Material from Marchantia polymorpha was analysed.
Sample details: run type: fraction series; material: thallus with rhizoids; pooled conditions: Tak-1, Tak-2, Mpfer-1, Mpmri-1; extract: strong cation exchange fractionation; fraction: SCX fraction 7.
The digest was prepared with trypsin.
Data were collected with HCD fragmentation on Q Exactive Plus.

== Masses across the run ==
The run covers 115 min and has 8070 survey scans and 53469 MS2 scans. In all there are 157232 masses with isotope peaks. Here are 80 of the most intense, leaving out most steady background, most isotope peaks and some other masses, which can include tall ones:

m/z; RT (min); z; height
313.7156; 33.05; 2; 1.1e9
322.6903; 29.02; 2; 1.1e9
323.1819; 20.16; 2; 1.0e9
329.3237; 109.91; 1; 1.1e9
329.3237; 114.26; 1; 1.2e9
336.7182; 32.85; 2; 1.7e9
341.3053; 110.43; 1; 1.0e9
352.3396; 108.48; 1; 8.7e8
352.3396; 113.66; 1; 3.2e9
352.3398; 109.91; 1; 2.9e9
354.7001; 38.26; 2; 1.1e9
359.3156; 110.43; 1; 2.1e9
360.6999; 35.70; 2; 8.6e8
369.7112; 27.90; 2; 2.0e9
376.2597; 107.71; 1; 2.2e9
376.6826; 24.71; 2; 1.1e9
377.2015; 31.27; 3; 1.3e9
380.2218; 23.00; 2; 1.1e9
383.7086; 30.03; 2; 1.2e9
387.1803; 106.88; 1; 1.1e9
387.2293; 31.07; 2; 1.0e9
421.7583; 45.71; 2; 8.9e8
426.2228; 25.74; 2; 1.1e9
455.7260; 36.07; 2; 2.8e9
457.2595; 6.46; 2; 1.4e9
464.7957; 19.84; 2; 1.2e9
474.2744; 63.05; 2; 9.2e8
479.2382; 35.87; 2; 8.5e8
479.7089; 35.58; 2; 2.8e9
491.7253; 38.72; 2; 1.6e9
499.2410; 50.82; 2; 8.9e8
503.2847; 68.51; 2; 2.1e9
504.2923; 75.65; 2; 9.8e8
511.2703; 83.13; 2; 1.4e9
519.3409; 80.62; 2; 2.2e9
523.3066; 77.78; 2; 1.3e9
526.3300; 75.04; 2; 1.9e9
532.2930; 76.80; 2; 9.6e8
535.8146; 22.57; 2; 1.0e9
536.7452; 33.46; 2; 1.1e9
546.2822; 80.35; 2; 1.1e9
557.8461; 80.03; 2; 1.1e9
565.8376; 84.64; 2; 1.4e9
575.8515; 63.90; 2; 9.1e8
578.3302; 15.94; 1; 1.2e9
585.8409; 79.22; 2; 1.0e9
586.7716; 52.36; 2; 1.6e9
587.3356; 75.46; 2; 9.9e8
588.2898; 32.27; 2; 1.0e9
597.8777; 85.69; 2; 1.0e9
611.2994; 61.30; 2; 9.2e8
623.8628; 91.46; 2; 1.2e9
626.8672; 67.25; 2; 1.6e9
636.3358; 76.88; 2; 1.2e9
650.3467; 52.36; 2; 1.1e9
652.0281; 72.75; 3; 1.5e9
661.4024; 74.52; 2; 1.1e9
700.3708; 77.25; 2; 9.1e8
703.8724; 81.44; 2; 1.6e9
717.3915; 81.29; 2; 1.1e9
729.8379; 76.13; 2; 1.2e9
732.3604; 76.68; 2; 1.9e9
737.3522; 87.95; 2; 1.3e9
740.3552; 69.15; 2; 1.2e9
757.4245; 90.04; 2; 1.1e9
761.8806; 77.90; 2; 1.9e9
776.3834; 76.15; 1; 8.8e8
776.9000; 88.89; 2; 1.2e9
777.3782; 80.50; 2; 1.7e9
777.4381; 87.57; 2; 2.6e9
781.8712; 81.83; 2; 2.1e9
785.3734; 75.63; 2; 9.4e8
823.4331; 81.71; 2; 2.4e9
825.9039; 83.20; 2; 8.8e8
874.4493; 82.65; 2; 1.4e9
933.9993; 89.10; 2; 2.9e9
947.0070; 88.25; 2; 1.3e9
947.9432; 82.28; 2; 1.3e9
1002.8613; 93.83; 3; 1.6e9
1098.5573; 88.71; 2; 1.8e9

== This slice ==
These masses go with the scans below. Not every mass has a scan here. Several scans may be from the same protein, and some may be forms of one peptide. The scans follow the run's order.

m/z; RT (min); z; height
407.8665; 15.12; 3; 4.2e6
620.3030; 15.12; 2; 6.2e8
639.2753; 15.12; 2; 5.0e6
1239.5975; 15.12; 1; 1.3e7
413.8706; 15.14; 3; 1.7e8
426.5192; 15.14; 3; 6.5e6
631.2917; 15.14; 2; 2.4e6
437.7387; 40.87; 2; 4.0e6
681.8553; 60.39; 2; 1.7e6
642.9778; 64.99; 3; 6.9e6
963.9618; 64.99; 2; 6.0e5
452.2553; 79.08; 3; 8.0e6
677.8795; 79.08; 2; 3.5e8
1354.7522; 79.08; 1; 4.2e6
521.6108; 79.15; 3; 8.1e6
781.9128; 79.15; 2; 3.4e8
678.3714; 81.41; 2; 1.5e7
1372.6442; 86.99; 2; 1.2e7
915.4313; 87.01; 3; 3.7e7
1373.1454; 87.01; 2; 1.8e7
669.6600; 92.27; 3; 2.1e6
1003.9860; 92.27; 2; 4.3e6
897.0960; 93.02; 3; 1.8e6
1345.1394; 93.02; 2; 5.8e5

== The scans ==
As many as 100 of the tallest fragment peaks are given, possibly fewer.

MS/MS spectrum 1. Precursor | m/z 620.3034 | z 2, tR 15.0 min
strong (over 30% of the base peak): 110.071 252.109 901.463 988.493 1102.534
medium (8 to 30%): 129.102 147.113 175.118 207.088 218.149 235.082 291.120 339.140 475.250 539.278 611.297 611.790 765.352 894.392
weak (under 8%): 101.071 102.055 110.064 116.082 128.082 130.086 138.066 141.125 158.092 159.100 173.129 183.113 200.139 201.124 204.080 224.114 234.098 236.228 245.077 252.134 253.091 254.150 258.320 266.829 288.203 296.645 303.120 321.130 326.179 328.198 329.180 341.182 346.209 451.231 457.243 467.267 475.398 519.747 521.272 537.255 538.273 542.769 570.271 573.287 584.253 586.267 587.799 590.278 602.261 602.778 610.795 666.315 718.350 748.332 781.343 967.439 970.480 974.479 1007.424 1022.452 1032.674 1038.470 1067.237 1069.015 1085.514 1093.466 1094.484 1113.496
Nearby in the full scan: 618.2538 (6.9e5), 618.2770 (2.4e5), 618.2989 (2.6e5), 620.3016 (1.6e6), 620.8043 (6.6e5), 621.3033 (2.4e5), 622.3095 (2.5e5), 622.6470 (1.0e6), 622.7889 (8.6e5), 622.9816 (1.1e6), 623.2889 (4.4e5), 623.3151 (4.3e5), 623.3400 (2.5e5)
Fragment annotation:
  147.113 y1 +K
  218.149 y2 +A
  346.209 y3 +Q
  475.250 y4 +E
  590.278 y5 +D
  901.463 y8 +PTL
  451.231 y8++
  988.493 y9 +S
  1102.534 y10 +N
  252.109 b2 +HN
  339.140 b3 +S
  765.352 b7
  894.392 b8 +E
  1022.452 b9 +Q
  129.102 y1-H2O
  130.086 y1-NH3
  200.139 y2-H2O
  201.124 y2-NH3
  328.198 y3-H2O
  329.180 y3-NH3
  457.243 y4-H2O
  970.480 y9-H2O
  1085.514 y10-NH3
  542.769 y10-H2O++
  234.098 b2-H2O
  235.082 b2-NH3
  321.130 b3-H2O
  748.332 b7-NH3
  224.114 a2
  611.297 parent-H2O++
  611.790 parent-NH3++
  245.077 internal-DE
  101.071 Q immonium
  102.055 E immonium
  110.071 H immonium
Call: HNSPTLDEQAK - 0.99
Source protein: Glycine cleavage system P protein (AXG93_1062s1130, A0A176W5Y8)

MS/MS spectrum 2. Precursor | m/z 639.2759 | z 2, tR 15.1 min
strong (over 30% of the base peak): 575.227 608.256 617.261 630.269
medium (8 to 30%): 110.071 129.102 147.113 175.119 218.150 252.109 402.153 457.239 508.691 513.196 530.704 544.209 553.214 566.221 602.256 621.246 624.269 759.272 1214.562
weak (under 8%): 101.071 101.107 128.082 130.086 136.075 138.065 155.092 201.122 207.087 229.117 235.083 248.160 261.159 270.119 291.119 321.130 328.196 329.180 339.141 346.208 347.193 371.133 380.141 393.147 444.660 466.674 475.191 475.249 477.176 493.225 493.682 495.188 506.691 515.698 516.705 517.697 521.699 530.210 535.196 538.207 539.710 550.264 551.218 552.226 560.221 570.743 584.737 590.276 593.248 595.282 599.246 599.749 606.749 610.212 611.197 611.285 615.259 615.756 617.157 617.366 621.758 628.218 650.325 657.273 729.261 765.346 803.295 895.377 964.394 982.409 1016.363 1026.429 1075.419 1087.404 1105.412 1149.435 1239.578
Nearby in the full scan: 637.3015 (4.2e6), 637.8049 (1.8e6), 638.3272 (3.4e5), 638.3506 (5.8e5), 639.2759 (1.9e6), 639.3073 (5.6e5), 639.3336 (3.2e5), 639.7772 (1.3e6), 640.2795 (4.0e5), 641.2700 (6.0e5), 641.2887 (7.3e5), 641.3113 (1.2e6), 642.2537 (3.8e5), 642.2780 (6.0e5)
Relative to scan 1, the neutral mass is about 37.94 Da heavier. The peaks in common include that scan's b2, b3, b7, y1, y2 and y3. Shifted by that mass: that scan's y4 to 513.196, y5 to 628.218.
Fragment annotation:
  147.113 y1 +K
  218.150 y2 +A
  346.208 y3 +Q
  513.196 y4 +E(ca)
  628.218 y5 +D
  570.743 y10++
  252.109 b2 +HN
  339.141 b3 +S
  650.325 b6 +PTL
  765.346 b7 +D
  466.674 b8++ +E(ca)
  530.704 b9++ +Q
  566.221 b10++ +A
  129.102 y1-H2O
  130.086 y1-NH3
  201.122 y2-NH3
  328.196 y3-H2O
  329.180 y3-NH3
  495.188 y4-H2O
  610.212 y5-H2O
  611.197 y5-NH3
  235.083 b2-NH3
  321.130 b3-H2O
  521.699 b9-H2O++
  630.269 parent-H2O++
  101.071 Q immonium
  101.107 K immonium
  110.071 H immonium
Call: HNSPTLDEQAK + a calcium ion in place of two protons (+37.947 Da) (site open) - 0.90
Source protein: Glycine cleavage system P protein (AXG93_1062s1130, A0A176W5Y8)

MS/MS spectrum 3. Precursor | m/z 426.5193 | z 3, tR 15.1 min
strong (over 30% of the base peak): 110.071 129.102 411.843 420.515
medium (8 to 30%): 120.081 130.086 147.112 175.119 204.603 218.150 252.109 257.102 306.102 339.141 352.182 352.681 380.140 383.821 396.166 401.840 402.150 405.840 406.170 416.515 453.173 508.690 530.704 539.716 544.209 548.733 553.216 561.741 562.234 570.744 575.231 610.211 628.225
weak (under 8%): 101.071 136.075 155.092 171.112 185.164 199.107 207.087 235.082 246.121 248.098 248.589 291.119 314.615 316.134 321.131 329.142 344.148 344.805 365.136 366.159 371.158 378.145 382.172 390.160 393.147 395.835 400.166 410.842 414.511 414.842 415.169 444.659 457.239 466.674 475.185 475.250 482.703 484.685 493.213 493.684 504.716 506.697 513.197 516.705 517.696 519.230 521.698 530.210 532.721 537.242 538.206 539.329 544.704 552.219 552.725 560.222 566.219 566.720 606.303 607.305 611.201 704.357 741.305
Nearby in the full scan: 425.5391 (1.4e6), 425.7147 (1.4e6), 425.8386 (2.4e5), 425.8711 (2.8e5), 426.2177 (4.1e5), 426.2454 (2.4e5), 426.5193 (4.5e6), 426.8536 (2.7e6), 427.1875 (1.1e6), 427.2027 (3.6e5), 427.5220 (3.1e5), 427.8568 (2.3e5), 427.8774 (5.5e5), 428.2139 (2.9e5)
The same neutral mass as scan 2, at another charge and at about the same time. The peaks in common include scan 2's b8++, b9++, b10++, y1, y2, y4, y5 and y10++.
Fragment annotation:
  147.112 y1 +K
  218.150 y2 +A
  513.197 y4 +E(ca)Q
  257.102 y4++
  628.225 y5 +D
  314.615 y5++
  741.305 y6 +L
  371.158 y6++
  570.744 y10++
  252.109 b2 +HN
  339.141 b3 +S
  537.242 b5 +PT
  466.674 b8++ +LDE(ca)
  530.704 b9++ +Q
  566.219 b10++ +A
  129.102 y1-H2O
  130.086 y1-NH3
  248.098 y4-H2O++
  248.589 y4-NH3++
  610.211 y5-H2O
  611.201 y5-NH3
  306.102 y5-NH3++
  504.716 y9-H2O++
  561.741 y10-H2O++
  562.234 y10-NH3++
  235.082 b2-NH3
  321.131 b3-H2O
  519.230 b5-H2O
  521.698 b9-H2O++
  420.515 parent-H2O+++
  101.071 Q immonium
  110.071 H immonium
  566.720 b10++ isotope
Call: HNSPTLDEQAK and a calcium ion in place of two protons (+37.947 Da), position not fixed by the fragments - 0.90
Source protein: Glycine cleavage system P protein (AXG93_1062s1130, A0A176W5Y8)

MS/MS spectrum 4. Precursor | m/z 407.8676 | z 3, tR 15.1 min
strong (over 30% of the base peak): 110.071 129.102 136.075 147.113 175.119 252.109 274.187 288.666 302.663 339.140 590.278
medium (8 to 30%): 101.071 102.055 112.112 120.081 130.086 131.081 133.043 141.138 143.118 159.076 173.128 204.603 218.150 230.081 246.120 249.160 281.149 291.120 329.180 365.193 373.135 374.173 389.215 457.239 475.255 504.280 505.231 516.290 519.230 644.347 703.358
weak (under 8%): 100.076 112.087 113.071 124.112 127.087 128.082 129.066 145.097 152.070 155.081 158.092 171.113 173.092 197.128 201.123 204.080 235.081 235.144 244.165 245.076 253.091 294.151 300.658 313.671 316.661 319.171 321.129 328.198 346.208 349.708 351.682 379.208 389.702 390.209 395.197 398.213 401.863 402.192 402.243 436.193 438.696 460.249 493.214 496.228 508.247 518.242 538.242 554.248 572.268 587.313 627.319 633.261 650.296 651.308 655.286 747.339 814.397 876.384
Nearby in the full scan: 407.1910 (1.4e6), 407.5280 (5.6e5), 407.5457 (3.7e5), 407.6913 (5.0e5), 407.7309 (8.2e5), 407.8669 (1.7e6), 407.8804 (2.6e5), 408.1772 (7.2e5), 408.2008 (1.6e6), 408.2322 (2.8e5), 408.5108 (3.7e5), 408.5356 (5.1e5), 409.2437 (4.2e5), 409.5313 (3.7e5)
Against scan 1, the neutral mass is about 18.01 Da lighter. The peaks in common include that scan's b2, b3, y1, y2, y3, y4 and y5. Shifted by that mass: that scan's b7 to 747.339, b8 to 876.384.
Fragment annotation:
  147.113 y1 +K
  218.150 y2 +A
  346.208 y3 +Q
  475.255 y4 +E
  590.278 y5 +D
  703.358 y6 +L
  252.109 b2 +HN
  339.140 b3 +S
  436.193 b4 +P
  519.230 b5 +T(-h2o)
  316.661 b6++ +L
  747.339 b7 +D
  374.173 b7++
  876.384 b8 +E
  438.696 b8++
  538.242 b10++ +QA
  129.102 y1-H2O
  130.086 y1-NH3
  201.123 y2-NH3
  328.198 y3-H2O
  329.180 y3-NH3
  457.239 y4-H2O
  572.268 y5-H2O
  235.081 b2-NH3
  321.129 b3-H2O
  401.863 parent-H2O+++
  402.192 parent-NH3+++
  373.135 internal-DEQ
  101.071 Q immonium
  102.055 E immonium
  110.071 H immonium
Call: HNSPT(-h2o)LDEQAK - 0.90
Source protein: Glycine cleavage system P protein (AXG93_1062s1130, A0A176W5Y8)

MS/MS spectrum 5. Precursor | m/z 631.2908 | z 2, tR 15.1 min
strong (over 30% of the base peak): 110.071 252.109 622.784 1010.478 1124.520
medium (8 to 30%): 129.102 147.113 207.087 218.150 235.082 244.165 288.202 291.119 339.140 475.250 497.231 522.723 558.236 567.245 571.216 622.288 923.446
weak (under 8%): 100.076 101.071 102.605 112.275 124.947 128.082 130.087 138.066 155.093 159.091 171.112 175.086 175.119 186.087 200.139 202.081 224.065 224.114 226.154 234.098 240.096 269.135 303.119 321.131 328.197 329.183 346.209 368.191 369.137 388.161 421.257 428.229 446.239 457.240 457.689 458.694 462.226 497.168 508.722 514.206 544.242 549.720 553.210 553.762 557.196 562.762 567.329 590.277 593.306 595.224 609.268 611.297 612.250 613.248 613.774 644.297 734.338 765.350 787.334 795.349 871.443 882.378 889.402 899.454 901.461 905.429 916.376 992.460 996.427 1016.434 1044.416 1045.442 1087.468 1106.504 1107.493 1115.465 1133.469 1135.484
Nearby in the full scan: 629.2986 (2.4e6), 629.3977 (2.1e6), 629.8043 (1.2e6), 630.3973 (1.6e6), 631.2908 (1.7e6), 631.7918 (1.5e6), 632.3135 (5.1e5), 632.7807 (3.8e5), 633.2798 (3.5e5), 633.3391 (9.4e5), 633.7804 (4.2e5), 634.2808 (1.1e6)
Compared with scan 1, this peptide measures about 21.97 Da heavier. The peaks in common include scan 1's b2, b3, y1, y2, y3 and y4. Shifted by that mass, divided by the ion's charge: scan 1's b7 to 787.334, b8 to 916.376, y8 to 923.446, y8++ to 462.226, y9 to 1010.478.
Fragment annotation:
  147.113 y1 +K
  218.150 y2 +A
  346.209 y3 +Q
  475.250 y4 +E
  923.446 y8
  462.226 y8++
  1010.478 y9 +S
  1124.520 y10 +N
  562.762 y10++
  252.109 b2 +HN
  339.140 b3 +S
  787.334 b7
  916.376 b8 +E
  458.694 b8++
  522.723 b9++ +Q
  1115.465 b10 +A
  558.236 b10++
  129.102 y1-H2O
  130.087 y1-NH3
  200.139 y2-H2O
  328.197 y3-H2O
  329.183 y3-NH3
  457.240 y4-H2O
  595.224 y5-NH3
  905.429 y8-H2O
  992.460 y9-H2O
  497.231 y9-NH3++
  1106.504 y10-H2O
  1107.493 y10-NH3
  553.762 y10-H2O++
  234.098 b2-H2O
  235.082 b2-NH3
  321.131 b3-H2O
  514.206 b9-NH3++
  549.720 b10-NH3++
  224.114 a2
  622.288 parent-H2O++
  622.784 parent-NH3++
  202.081 internal-NS
  101.071 Q immonium
  110.071 H immonium
Call: HNSPTLDEQAK + a sodium ion in place of a proton (+21.982 Da) (site open) - 0.90
Source protein: Glycine cleavage system P protein (AXG93_1062s1130, A0A176W5Y8)

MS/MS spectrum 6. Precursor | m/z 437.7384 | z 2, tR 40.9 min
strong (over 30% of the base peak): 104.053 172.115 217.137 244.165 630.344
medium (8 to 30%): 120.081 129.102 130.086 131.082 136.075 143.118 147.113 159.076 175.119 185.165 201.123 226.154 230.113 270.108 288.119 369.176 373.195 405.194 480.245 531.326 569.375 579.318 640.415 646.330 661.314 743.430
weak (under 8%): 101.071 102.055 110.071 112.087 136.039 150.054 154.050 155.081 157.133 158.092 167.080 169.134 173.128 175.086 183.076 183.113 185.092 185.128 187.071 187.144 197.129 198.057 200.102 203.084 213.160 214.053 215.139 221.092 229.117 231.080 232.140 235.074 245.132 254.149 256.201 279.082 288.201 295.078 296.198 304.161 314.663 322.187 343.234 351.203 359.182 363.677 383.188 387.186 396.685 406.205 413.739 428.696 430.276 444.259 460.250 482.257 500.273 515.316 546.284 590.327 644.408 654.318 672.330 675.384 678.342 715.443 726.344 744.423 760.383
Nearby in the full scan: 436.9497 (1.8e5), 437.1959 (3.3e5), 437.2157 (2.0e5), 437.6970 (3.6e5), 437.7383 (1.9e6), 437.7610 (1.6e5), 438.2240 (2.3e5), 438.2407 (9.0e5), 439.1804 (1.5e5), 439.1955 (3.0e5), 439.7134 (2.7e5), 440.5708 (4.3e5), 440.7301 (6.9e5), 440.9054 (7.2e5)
Fragment annotation:
  147.113 y1 +K
  244.165 y2 +P
  343.234 y3 +V
  515.316 y5 +AT
  630.344 y6 +D
  743.430 y7 +I
  245.132 b2 +MI
  129.102 y1-H2O
  130.086 y1-NH3
  226.154 y2-H2O
  217.137 a2
  270.108 internal-DAT-H2O
  288.119 internal-DAT
  387.186 internal-DATV
  104.053 M immonium
Call: MIDATVPK - 0.99
Source protein: Glycine cleavage system P protein (AXG93_1062s1130, A0A176W5Y8)
Probably mixed in: SAALTAAIR (2+), giving b2 159.076, y1 175.119, b3 230.113, y2 288.201, y4 430.276, y5 531.326, y6 644.408, y7 715.443

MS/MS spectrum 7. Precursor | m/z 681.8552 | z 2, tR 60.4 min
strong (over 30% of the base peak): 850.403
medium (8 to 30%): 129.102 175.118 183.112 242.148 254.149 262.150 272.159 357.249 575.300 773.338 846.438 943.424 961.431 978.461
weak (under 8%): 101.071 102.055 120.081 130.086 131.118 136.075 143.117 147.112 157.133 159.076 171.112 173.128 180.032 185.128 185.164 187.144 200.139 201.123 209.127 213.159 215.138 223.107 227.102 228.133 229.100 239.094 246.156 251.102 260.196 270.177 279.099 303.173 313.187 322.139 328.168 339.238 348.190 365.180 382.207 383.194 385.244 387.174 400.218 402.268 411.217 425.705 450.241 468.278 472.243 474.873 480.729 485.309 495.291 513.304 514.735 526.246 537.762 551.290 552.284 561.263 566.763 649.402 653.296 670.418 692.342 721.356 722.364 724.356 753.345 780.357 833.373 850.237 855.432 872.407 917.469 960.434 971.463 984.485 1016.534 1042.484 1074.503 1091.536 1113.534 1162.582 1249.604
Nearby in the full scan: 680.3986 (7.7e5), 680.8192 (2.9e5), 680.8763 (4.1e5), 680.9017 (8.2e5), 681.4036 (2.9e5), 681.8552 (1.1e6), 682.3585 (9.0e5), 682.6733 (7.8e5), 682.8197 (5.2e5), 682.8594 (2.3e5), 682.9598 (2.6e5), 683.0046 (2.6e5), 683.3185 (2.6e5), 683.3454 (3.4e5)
Fragment annotation:
  175.118 y1 +R
  303.173 y2 +Q
  450.241 y3 +F
  551.290 y4 +T
  753.345 y6 +SD
  850.403 y7 +P
  425.705 y7++
  978.461 y8 +Q
  1091.536 y9 +L
  1162.582 y10 +A
  1249.604 y11 +S
  201.123 b2 +LS
  272.159 b3 +A
  385.244 b4 +L
  513.304 b5 +Q
  833.373 y7-NH3
  961.431 y8-NH3
  480.729 y8-H2O++
  1074.503 y9-NH3
  537.762 y9-NH3++
  183.112 b2-H2O
  254.149 b3-H2O
  495.291 b5-H2O
  173.128 a2
  357.249 a4
  485.309 a5
  157.133 internal-AL-CO
  159.076 internal-SA
  185.128 internal-AL
  242.148 internal-LQ
  313.187 internal-ALQ
  400.218 internal-SALQ
  101.071 Q immonium
  120.081 F immonium
Call: LSALQPSDTFQR - 0.99
Source protein: Glycine cleavage system P protein (AXG93_1062s1130, A0A176W5Y8)

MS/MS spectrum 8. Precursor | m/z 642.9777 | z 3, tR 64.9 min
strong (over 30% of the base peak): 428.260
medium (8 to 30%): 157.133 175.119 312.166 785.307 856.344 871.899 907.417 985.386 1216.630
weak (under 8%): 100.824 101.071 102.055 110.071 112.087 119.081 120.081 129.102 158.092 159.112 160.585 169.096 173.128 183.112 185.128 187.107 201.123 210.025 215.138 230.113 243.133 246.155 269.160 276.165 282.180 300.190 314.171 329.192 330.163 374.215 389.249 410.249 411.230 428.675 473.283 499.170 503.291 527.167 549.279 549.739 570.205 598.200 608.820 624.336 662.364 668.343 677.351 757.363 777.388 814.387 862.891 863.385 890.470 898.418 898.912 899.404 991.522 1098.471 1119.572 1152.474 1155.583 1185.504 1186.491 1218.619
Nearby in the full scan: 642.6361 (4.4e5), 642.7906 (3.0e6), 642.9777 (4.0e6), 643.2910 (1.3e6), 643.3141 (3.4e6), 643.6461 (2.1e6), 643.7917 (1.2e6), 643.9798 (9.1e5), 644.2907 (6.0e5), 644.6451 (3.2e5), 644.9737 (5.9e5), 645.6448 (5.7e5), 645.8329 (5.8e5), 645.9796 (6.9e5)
Fragment annotation:
  175.119 y1 +R
  276.165 y2 +T
  389.249 y3 +I
  549.279 y4 +C(cam)
  662.364 y5 +I
  777.388 y6 +D
  890.470 y7 +I
  991.522 y8 +T
  1119.572 y9 +Q
  1216.630 y10 +P
  608.820 y10++
  677.351 y11++ +H
  757.363 y12++ +C(cam)
  814.387 y13++ +N
  871.899 y14++ +D
  907.417 y15++ +A
  185.128 b2 +IA
  158.092 y1-NH3
  668.343 y11-H2O++
  862.891 y14-H2O++
  863.385 y14-NH3++
  898.418 y15-H2O++
  898.912 y15-NH3++
  157.133 a2
  330.163 internal-TID
  527.167 internal-DNC(cam)H
  101.071 Q immonium
  110.071 H immonium
  112.087 R-NH3 immonium
Call: IADNC(cam)HPQTIDIC(cam)ITR - 0.99
Source protein: Glycine cleavage system P protein (AXG93_1062s1130, A0A176W5Y8)

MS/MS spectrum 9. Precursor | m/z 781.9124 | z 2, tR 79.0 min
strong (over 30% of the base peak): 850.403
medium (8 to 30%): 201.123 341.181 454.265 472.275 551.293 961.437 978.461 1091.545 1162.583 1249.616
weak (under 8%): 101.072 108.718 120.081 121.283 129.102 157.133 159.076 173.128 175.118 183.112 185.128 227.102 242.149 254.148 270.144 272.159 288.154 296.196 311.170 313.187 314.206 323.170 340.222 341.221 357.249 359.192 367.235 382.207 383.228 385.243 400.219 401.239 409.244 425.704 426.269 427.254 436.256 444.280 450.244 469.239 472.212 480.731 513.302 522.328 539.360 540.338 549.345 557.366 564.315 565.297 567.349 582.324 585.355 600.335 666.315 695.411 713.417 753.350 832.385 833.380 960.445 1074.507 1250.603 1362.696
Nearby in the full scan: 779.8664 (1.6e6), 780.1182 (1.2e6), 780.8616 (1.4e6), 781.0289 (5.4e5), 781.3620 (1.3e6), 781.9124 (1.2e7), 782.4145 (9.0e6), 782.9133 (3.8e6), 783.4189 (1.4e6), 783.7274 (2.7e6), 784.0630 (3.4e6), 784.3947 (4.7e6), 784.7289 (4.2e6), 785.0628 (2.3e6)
Compared with scan 7, the neutral mass is about 200.11 Da heavier. Recurring here: that scan's y4, y6, y7, y7++, y8, y9, y10 and y11. Moved by the same mass: scan 7's b3 to 472.275 (b5 here), b4 to 585.355 (b6 here), b5 to 713.417 (b7 here).
Fragment annotation:
  175.118 y1 +R
  450.244 y3 +FQ
  551.293 y4 +T
  666.315 y5 +D
  753.350 y6 +S
  850.403 y7 +P
  425.704 y7++
  978.461 y8 +Q
  1091.545 y9 +L
  1162.583 y10 +A
  1249.616 y11 +S
  1362.696 y12 +L
  201.123 b2 +IS
  314.206 b3 +L
  401.239 b4 +S
  472.275 b5 +A
  585.355 b6 +L
  713.417 b7 +Q
  832.385 y7-H2O
  833.380 y7-NH3
  960.445 y8-H2O
  961.437 y8-NH3
  480.731 y8-H2O++
  183.112 b2-H2O
  296.196 b3-H2O
  383.228 b4-H2O
  454.265 b5-H2O
  567.349 b6-H2O
  695.411 b7-H2O
  173.128 a2
  444.280 a5
  557.366 a6
  157.133 internal-AL-CO
  159.076 internal-SA
  185.128 internal-AL
  242.149 internal-LQ
  254.148 internal-LSA-H2O
  270.144 internal-SLS-H2O
  272.159 internal-LSA
  288.154 internal-SLS
  313.187 internal-ALQ
  359.192 internal-SLSA
  385.243 internal-LSAL
  400.219 internal-SALQ
  101.072 Q immonium
  120.081 F immonium
Call: ISLSALQPSDTFQR - 0.99
Source protein: Glycine cleavage system P protein (AXG93_1062s1130, A0A176W5Y8)

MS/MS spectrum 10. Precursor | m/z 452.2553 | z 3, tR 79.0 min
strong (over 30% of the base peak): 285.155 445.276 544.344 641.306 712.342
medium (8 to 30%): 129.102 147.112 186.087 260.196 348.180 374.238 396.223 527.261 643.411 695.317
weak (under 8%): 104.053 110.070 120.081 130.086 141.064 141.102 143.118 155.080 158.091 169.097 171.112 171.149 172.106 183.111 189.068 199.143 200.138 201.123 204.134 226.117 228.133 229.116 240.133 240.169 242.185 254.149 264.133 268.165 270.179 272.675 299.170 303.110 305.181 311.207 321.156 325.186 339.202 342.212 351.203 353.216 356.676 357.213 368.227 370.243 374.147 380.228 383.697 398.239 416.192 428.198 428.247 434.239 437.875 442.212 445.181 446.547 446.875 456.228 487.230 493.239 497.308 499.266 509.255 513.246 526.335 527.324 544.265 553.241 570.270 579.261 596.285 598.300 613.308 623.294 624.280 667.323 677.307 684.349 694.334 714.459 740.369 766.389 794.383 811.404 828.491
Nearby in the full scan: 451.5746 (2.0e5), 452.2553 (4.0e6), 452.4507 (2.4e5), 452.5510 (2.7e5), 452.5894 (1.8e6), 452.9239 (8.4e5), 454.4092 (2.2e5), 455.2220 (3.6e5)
Fragment annotation:
  147.112 y1 +K
  260.196 y2 +L
  374.238 y3 +N
  445.276 y4 +A
  544.344 y5 +V
  272.675 y5++
  643.411 y6 +V
  828.491 y8 +NA
  169.097 b2 +AP
  226.117 b3 +G
  339.202 b4 +L
  396.223 b5 +G
  527.261 b6 +M
  641.306 b7 +N
  712.342 b8 +A
  811.404 b9 +V
  129.102 y1-H2O
  130.086 y1-NH3
  242.185 y2-H2O
  357.213 y3-NH3
  428.247 y4-NH3
  509.255 b6-H2O
  623.294 b7-H2O
  624.280 b7-NH3
  694.334 b8-H2O
  695.317 b8-NH3
  794.383 b9-NH3
  141.102 a2
  311.207 a4
  368.227 a5
  499.266 a6
  613.308 a7
  684.349 a8
  143.118 internal-GL-CO
  155.080 internal-PG
  158.091 internal-NA-CO
  171.112 internal-GL
  171.149 internal-VV-CO
  186.087 internal-NA
  189.068 internal-GM
  199.143 internal-VV
  200.138 internal-NL-CO
  228.133 internal-NL
  268.165 internal-PGL
  270.179 internal-AVV
  285.155 internal-NAV
  299.170 internal-ANL
  303.110 internal-GMN
  325.186 internal-PGLG
  374.147 internal-GMNA
  398.239 internal-VANL
  416.192 internal-LGMN
  456.228 internal-PGLGM
  570.270 internal-PGLGMN
  104.053 M immonium
Call: APGLGMNAVVANLK - 0.98
Source protein: Glycine cleavage system P protein (AXG93_1062s1130, A0A176W5Y8)

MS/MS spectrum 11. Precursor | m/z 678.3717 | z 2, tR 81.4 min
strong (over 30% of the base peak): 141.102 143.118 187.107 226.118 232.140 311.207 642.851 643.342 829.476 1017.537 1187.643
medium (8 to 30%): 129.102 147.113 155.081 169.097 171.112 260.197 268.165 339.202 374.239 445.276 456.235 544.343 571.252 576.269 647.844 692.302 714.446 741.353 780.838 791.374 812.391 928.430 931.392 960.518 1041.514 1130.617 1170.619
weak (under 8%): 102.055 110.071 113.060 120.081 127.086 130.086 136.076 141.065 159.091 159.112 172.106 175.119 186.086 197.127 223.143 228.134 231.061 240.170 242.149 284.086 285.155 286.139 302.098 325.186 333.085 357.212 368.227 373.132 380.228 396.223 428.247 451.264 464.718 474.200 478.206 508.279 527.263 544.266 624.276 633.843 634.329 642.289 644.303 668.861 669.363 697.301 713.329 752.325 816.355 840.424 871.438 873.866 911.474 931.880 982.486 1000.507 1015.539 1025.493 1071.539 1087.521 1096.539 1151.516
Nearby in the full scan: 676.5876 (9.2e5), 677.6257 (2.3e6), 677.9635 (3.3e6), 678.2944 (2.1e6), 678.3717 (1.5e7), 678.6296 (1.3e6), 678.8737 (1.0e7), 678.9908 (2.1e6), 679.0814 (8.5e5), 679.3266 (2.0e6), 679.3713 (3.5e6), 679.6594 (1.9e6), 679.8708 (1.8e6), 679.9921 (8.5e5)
Compared with scan 10, this peptide measures about 0.98 Da heavier. Recurring here: that scan's b4, b5, b6, y1, y2, y3, y4 and y5. Shifted by that mass: scan 10's b7 to 642.289, b8 to 713.329, b9 to 812.391, y8 to 829.476.
Fragment annotation:
  147.113 y1 +K
  260.197 y2 +L
  374.239 y3 +N
  445.276 y4 +A
  544.343 y5 +V
  714.446 y7 +AV
  829.476 y8 +N(deam)
  960.518 y9 +M
  1017.537 y10 +G
  1130.617 y11 +L
  1187.643 y12 +G
  642.851 y13++ +P
  169.097 b2 +AP
  226.118 b3 +G
  339.202 b4 +L
  396.223 b5 +G
  527.263 b6 +M
  642.289 b7 +N(deam)
  713.329 b8 +A
  812.391 b9 +V
  1096.539 b12 +VAN
  129.102 y1-H2O
  130.086 y1-NH3
  357.212 y3-NH3
  428.247 y4-NH3
  1000.507 y10-NH3
  1170.619 y12-NH3
  624.276 b7-H2O
  141.102 a2
  311.207 a4
  368.227 a5
  669.363 parent-H2O++
  127.086 internal-PG-CO
  143.118 internal-GL-CO
  155.081 internal-PG
  171.112 internal-GL
  186.086 internal-AN
  228.134 internal-NL
  268.165 internal-PGL
  285.155 internal-VAN
  286.139 internal-N(deam)AV
  325.186 internal-PGLG
  571.252 internal-PGLGMN(deam)
Call: APGLGMN(deam)AVVANLK - 0.99
Source protein: Glycine cleavage system P protein (AXG93_1062s1130, A0A176W5Y8)

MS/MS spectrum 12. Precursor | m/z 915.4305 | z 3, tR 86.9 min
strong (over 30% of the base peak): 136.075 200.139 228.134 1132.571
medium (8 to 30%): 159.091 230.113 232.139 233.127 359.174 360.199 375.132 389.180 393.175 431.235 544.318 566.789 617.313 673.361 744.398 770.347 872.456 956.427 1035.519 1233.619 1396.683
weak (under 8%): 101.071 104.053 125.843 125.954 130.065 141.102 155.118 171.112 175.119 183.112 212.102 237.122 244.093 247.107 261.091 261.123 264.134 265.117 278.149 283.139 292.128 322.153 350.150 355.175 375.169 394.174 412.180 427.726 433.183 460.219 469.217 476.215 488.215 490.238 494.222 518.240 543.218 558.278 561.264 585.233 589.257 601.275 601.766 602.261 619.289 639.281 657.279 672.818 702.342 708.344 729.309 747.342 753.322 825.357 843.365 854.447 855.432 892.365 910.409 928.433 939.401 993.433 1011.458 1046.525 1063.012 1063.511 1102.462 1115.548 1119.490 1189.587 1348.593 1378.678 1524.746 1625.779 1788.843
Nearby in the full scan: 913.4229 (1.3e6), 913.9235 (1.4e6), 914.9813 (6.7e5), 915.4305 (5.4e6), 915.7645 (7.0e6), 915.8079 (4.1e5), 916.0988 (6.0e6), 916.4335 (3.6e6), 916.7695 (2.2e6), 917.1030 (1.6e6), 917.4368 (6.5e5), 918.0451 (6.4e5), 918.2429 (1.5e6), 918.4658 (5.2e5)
Fragment annotation:
  175.119 y1 +R
  232.139 y2 +G
  360.199 y3 +Q
  431.235 y4 +A
  544.318 y5 +I
  673.361 y6 +E
  744.398 y7 +A
  872.456 y8 +Q
  1035.519 y9 +Y
  1132.571 y10 +P
  566.789 y10++
  1233.619 y11 +T
  617.313 y11++
  1396.683 y12 +Y
  1524.746 y13 +Q
  1625.779 y14 +T
  1788.843 y15 +Y
  228.134 b2 +NI
  359.174 b3 +M
  488.215 b4 +E
  602.261 b5 +N
  770.347 b7 +PA
  956.427 b8 +W
  1119.490 b9 +Y
  1348.593 b11 +TQ
  854.447 y8-H2O
  855.432 y8-NH3
  427.726 y8-H2O++
  1115.548 y10-NH3
  558.278 y10-NH3++
  1378.678 y12-H2O
  1063.012 y18-H2O++
  585.233 b5-NH3
  753.322 b7-NH3
  939.401 b8-NH3
  1102.462 b9-NH3
  200.139 a2
  460.219 a4
  928.433 a8
  212.102 internal-NP
  230.113 internal-TQ
  233.127 internal-PY-CO
  237.122 internal-YT-CO
  244.093 internal-EN
  247.107 internal-YT-H2O
  261.091 internal-ME
  261.123 internal-PY
  264.134 internal-QY-CO
  265.117 internal-YT
  283.139 internal-NPA
  292.128 internal-QY
  322.153 internal-WY-CO
  350.150 internal-WY
  355.175 internal-PAW
  375.132 internal-MEN
  389.180 internal-PYQ
  393.175 internal-YTQ
  412.180 internal-ENPA
  469.217 internal-NPAW
  494.222 internal-TQYT
  518.240 internal-PAWY
  589.257 internal-PYQAE
  619.289 internal-PAWYT
  702.342 internal-PYQAEI
  747.342 internal-PAWYTQ
  101.071 Q immonium
  104.053 M immonium
  136.075 Y immonium
  159.091 W immonium
  1063.511 y18-H2O++ isotope
Call: NIMENPAWYTQYTPYQAEIAQGR - 0.99
Source protein: Glycine cleavage system P protein (AXG93_1062s1130, A0A176W5Y8)

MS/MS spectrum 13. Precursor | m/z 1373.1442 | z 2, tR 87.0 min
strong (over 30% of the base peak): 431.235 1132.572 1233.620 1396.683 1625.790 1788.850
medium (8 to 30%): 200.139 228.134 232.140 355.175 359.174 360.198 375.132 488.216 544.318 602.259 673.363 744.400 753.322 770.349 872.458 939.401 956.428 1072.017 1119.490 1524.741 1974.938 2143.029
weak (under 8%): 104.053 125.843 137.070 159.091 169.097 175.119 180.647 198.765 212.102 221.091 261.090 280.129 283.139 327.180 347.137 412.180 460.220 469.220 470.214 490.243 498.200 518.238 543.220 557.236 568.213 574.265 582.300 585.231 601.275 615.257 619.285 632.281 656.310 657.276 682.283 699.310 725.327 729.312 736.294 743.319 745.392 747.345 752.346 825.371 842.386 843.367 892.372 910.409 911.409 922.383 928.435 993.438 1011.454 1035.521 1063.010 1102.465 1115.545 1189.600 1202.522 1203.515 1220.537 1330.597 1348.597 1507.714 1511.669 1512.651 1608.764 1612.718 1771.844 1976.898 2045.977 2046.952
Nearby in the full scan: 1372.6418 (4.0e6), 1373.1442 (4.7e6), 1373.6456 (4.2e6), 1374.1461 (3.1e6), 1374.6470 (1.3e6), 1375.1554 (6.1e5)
Fragment annotation:
  175.119 y1 +R
  232.140 y2 +G
  360.198 y3 +Q
  431.235 y4 +A
  544.318 y5 +I
  673.363 y6 +E
  744.400 y7 +A
  872.458 y8 +Q
  1035.521 y9 +Y
  1132.572 y10 +P
  1233.620 y11 +T
  1396.683 y12 +Y
  1524.741 y13 +Q
  1625.790 y14 +T
  1788.850 y15 +Y
  1974.938 y16 +W
  2045.977 y17 +A
  2143.029 y18 +P
  1072.017 y18++
  228.134 b2 +NI
  359.174 b3 +M
  488.216 b4 +E
  602.259 b5 +N
  699.310 b6 +P
  770.349 b7 +A
  956.428 b8 +W
  1119.490 b9 +Y
  1220.537 b10 +T
  1348.597 b11 +Q
  1511.669 b12 +Y
  1612.718 b13 +T
  1115.545 y10-NH3
  1507.714 y13-NH3
  1608.764 y14-NH3
  1063.010 y18-H2O++
  585.231 b5-NH3
  682.283 b6-NH3
  753.322 b7-NH3
  939.401 b8-NH3
  1102.465 b9-NH3
  1202.522 b10-H2O
  1203.515 b10-NH3
  1330.597 b11-H2O
  200.139 a2
  460.220 a4
  574.265 a5
  928.435 a8
  169.097 internal-PA
  212.102 internal-NP
  261.090 internal-ME
  283.139 internal-NPA
  355.175 internal-PAW
  375.132 internal-MEN
  412.180 internal-ENPA
  469.220 internal-NPAW
  518.238 internal-PAWY
  619.285 internal-PAWYT
  747.345 internal-PAWYTQ
  104.053 M immonium
  159.091 W immonium
Call: NIMENPAWYTQYTPYQAEIAQGR via the M+1 peak - 0.99
Source protein: Glycine cleavage system P protein (AXG93_1062s1130, A0A176W5Y8)

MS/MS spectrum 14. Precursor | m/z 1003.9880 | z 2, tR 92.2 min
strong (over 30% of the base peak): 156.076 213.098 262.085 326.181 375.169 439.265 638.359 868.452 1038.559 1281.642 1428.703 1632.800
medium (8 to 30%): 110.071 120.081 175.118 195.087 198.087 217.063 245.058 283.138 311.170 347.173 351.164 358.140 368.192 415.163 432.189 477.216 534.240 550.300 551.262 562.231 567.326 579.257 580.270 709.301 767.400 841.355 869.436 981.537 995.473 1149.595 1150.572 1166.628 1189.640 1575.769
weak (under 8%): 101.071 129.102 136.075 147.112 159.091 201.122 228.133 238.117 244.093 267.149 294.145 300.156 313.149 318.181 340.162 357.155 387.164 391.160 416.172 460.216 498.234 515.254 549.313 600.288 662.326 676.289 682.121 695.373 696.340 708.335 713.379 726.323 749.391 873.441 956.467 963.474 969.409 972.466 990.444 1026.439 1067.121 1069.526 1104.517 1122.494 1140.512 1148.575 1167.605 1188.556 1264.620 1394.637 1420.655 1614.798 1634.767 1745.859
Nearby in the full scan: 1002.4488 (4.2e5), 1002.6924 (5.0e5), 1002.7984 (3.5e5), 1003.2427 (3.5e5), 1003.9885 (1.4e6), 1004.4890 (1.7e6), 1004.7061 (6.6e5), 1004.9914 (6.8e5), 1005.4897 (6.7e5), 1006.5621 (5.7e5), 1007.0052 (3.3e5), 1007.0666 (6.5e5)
Fragment annotation:
  156.076 y1 +H
  213.098 y2 +G
  326.181 y3 +L
  439.265 y4 +L
  567.326 y5 +Q
  638.359 y6 +A
  767.400 y7 +E
  868.452 y8 +T
  981.537 y9 +L
  1038.559 y10 +G
  1166.628 y11 +Q
  1281.642 y12 +D
  1428.703 y13 +F
  1575.769 y14 +F
  1632.800 y15 +G
  1745.859 y16 +L
  873.441 y16++
  262.085 b2 +M(ox)N
  375.169 b3 +L
  432.189 b4 +G
  579.257 b5 +F
  726.323 b6 +F
  841.355 b7 +D
  969.409 b8 +Q
  1026.439 b9 +G
  195.087 y2-H2O
  550.300 y5-NH3
  749.391 y7-H2O
  1149.595 y11-NH3
  1264.620 y12-NH3
  1614.798 y15-H2O
  198.087 b2-CH4SO
  245.058 b2-NH3
  311.170 b3-CH4SO
  357.155 b3-H2O
  358.140 b3-NH3
  368.192 b4-CH4SO
  415.163 b4-NH3
  562.231 b5-NH3
  662.326 b6-CH4SO
  709.301 b6-NH3
  1122.494 b10-NH3
  347.173 a3
  551.262 a5
  995.473 parent-NH3++
  228.133 internal-NL
  244.093 internal-DQ
  318.181 internal-LGF
  391.160 internal-FDQ
  101.071 Q immonium
  110.071 H immonium
  120.081 F immonium
Call: M(ox)NLGFFDQGLTEAQLLGH - 0.98
Source protein: Glycine cleavage system P protein (AXG93_1062s1130, A0A176W5Y8)

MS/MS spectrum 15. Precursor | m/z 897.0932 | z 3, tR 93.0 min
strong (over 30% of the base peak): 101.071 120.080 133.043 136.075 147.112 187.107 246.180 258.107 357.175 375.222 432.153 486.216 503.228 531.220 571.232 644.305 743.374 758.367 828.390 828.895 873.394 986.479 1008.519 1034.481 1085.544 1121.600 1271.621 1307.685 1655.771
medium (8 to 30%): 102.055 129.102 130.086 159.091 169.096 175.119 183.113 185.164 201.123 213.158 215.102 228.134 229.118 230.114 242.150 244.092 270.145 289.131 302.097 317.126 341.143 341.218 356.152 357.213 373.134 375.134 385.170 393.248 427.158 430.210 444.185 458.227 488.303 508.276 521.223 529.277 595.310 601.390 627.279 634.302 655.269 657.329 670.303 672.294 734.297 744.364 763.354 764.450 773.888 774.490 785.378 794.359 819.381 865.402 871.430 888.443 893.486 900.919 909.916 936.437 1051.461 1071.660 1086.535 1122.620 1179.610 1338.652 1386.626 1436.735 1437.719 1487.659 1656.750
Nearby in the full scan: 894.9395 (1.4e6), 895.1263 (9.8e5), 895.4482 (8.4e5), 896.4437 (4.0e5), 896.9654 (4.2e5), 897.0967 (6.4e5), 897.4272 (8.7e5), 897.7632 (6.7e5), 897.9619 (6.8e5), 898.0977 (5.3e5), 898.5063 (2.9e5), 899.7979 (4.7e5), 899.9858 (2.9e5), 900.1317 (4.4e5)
Fragment annotation:
  147.112 y1 +K
  246.180 y2 +V
  393.248 y3 +F
  508.276 y4 +D
  595.310 y5 +S
  758.367 y6 +Y
  873.394 y7 +D
  986.479 y8 +I
  1085.544 y9 +V
  1271.621 y11 +GE
  1386.626 y12 +D
  1655.771 y15 +PAT
  828.390 y15++
  909.916 y16++ +Y
  215.102 b2 +DV
  375.134 b3 +C(cam)
  432.153 b4 +G
  531.220 b5 +V
  644.305 b6 +L
  743.374 b7 +V
  871.430 b8 +Q
  1034.481 b9 +Y
  129.102 y1-H2O
  130.086 y1-NH3
  819.381 y15-H2O++
  900.919 y16-H2O++
  187.107 a2
  503.228 a5
  270.145 internal-PAT
  302.097 internal-DGE
  317.126 internal-VC(cam)G
  341.218 internal-LVQ
  385.170 internal-PATD
  430.210 internal-C(cam)GVL
  571.232 internal-PATDGE
  101.071 Q immonium
  102.055 E immonium
  120.080 F immonium
  133.043 C(cam) immonium
  136.075 Y immonium
  828.895 y15++ isotope
Call: DVC(cam)GVLVQYPATDGEVIDYSDFVK - 0.99
Source protein: Glycine cleavage system P protein (AXG93_1062s1130, A0A176W5Y8)

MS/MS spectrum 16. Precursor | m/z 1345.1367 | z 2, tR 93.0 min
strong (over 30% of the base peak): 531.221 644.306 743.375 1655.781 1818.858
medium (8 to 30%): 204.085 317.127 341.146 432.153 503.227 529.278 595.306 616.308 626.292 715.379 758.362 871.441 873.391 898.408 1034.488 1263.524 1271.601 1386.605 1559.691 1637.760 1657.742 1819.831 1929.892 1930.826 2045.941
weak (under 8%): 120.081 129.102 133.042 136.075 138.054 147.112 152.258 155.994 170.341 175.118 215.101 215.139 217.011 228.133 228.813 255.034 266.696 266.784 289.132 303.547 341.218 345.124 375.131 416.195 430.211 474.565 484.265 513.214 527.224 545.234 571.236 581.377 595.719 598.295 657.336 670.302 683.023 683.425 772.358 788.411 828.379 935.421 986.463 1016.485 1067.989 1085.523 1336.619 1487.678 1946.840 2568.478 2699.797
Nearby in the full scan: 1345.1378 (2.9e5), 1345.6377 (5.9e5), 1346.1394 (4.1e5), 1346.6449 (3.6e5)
Same neutral mass as scan 15, in a different charge state and at about the same time. The peaks in common include that scan's b9, y1, y5, y6, y7, y11, y15 and y15++.
Fragment annotation:
  147.112 y1 +K
  595.306 y5
  758.362 y6 +Y
  873.391 y7 +D
  1271.601 y11
  1487.678 y13 +TD
  1655.781 y15 +PA
  828.379 y15++
  1818.858 y16 +Y
  2045.941 y18 +VQ
  215.101 b2 +DV
  375.131 b3 +C(cam)
  432.153 b4 +G
  531.221 b5 +V
  644.306 b6 +L
  743.375 b7 +V
  871.441 b8 +Q
  1034.488 b9 +Y
  129.102 y1-H2O
  1637.760 y15-H2O
  1929.892 y17-NH3
  513.214 b5-H2O
  626.292 b6-H2O
  1016.485 b9-H2O
  503.227 a5
  616.308 a6
  715.379 a7
  1336.619 parent-NH3++
  228.133 internal-VQ
  317.127 internal-VC(cam)G
  341.218 internal-LVQ
  416.195 internal-VC(cam)GV
  430.211 internal-C(cam)GVL
  571.236 internal-PATDGE
  120.081 F immonium
  133.042 C(cam) immonium
  136.075 Y immonium
Call: DVC(cam)GVLVQYPATDGEVIDYSDFVK - 0.99
Source protein: Glycine cleavage system P protein (AXG93_1062s1130, A0A176W5Y8)

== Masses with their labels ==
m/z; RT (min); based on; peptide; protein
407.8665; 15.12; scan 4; HNSPT(-h2o)LDEQAK; Glycine cleavage system P protein (A0A176W5Y8)
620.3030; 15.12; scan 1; HNSPTLDEQAK; Glycine cleavage system P protein (A0A176W5Y8)
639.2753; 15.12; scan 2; HNSPTLDEQAK plus a calcium ion in place of two protons (+37.947 Da), site not determined; Glycine cleavage system P protein (A0A176W5Y8)
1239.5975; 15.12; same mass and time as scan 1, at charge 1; HNSPTLDEQAK; Glycine cleavage system P protein (A0A176W5Y8)
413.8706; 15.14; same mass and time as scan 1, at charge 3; HNSPTLDEQAK; Glycine cleavage system P protein (A0A176W5Y8)
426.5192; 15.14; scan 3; HNSPTLDEQAK + a calcium ion in place of two protons (+37.947 Da) (site open); Glycine cleavage system P protein (A0A176W5Y8)
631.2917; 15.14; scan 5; HNSPTLDEQAK with a sodium ion in place of a proton (+21.982 Da) (unlocalised); Glycine cleavage system P protein (A0A176W5Y8)
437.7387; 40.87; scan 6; MIDATVPK; Glycine cleavage system P protein (A0A176W5Y8)
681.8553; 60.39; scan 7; LSALQPSDTFQR; Glycine cleavage system P protein (A0A176W5Y8)
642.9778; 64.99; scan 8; IADNC(cam)HPQTIDIC(cam)ITR; Glycine cleavage system P protein (A0A176W5Y8)
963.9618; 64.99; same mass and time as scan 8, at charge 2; IADNC(cam)HPQTIDIC(cam)ITR; Glycine cleavage system P protein (A0A176W5Y8)
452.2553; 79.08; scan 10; APGLGMNAVVANLK; Glycine cleavage system P protein (A0A176W5Y8)
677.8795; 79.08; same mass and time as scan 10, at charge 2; APGLGMNAVVANLK; Glycine cleavage system P protein (A0A176W5Y8)
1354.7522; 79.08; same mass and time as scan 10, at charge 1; APGLGMNAVVANLK; Glycine cleavage system P protein (A0A176W5Y8)
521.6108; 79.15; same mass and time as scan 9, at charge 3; ISLSALQPSDTFQR; Glycine cleavage system P protein (A0A176W5Y8)
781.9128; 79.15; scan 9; ISLSALQPSDTFQR; Glycine cleavage system P protein (A0A176W5Y8)
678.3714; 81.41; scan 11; APGLGMN(deam)AVVANLK; Glycine cleavage system P protein (A0A176W5Y8)
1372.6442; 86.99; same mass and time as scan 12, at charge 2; NIMENPAWYTQYTPYQAEIAQGR; Glycine cleavage system P protein (A0A176W5Y8)
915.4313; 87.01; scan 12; NIMENPAWYTQYTPYQAEIAQGR; Glycine cleavage system P protein (A0A176W5Y8)
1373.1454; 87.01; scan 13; NIMENPAWYTQYTPYQAEIAQGR via the M+1 peak; Glycine cleavage system P protein (A0A176W5Y8)
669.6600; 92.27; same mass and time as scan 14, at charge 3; M(ox)NLGFFDQGLTEAQLLGH; Glycine cleavage system P protein (A0A176W5Y8)
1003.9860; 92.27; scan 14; M(ox)NLGFFDQGLTEAQLLGH; Glycine cleavage system P protein (A0A176W5Y8)
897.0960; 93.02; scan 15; DVC(cam)GVLVQYPATDGEVIDYSDFVK; Glycine cleavage system P protein (A0A176W5Y8)
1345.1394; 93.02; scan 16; DVC(cam)GVLVQYPATDGEVIDYSDFVK; Glycine cleavage system P protein (A0A176W5Y8)

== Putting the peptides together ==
- Scans 1, 2, 3, 4, 5, 6, 7, 8, 9, 10, 11, 12, 13, 14, 15 and 16: 9 peptides of Glycine cleavage system P protein (AXG93_1062s1130, A0A176W5Y8). These scans cover residues 72-85, 87-97, 110-117, 124-141, 172-194, 245-274 and 282-305 of its 1043 residues.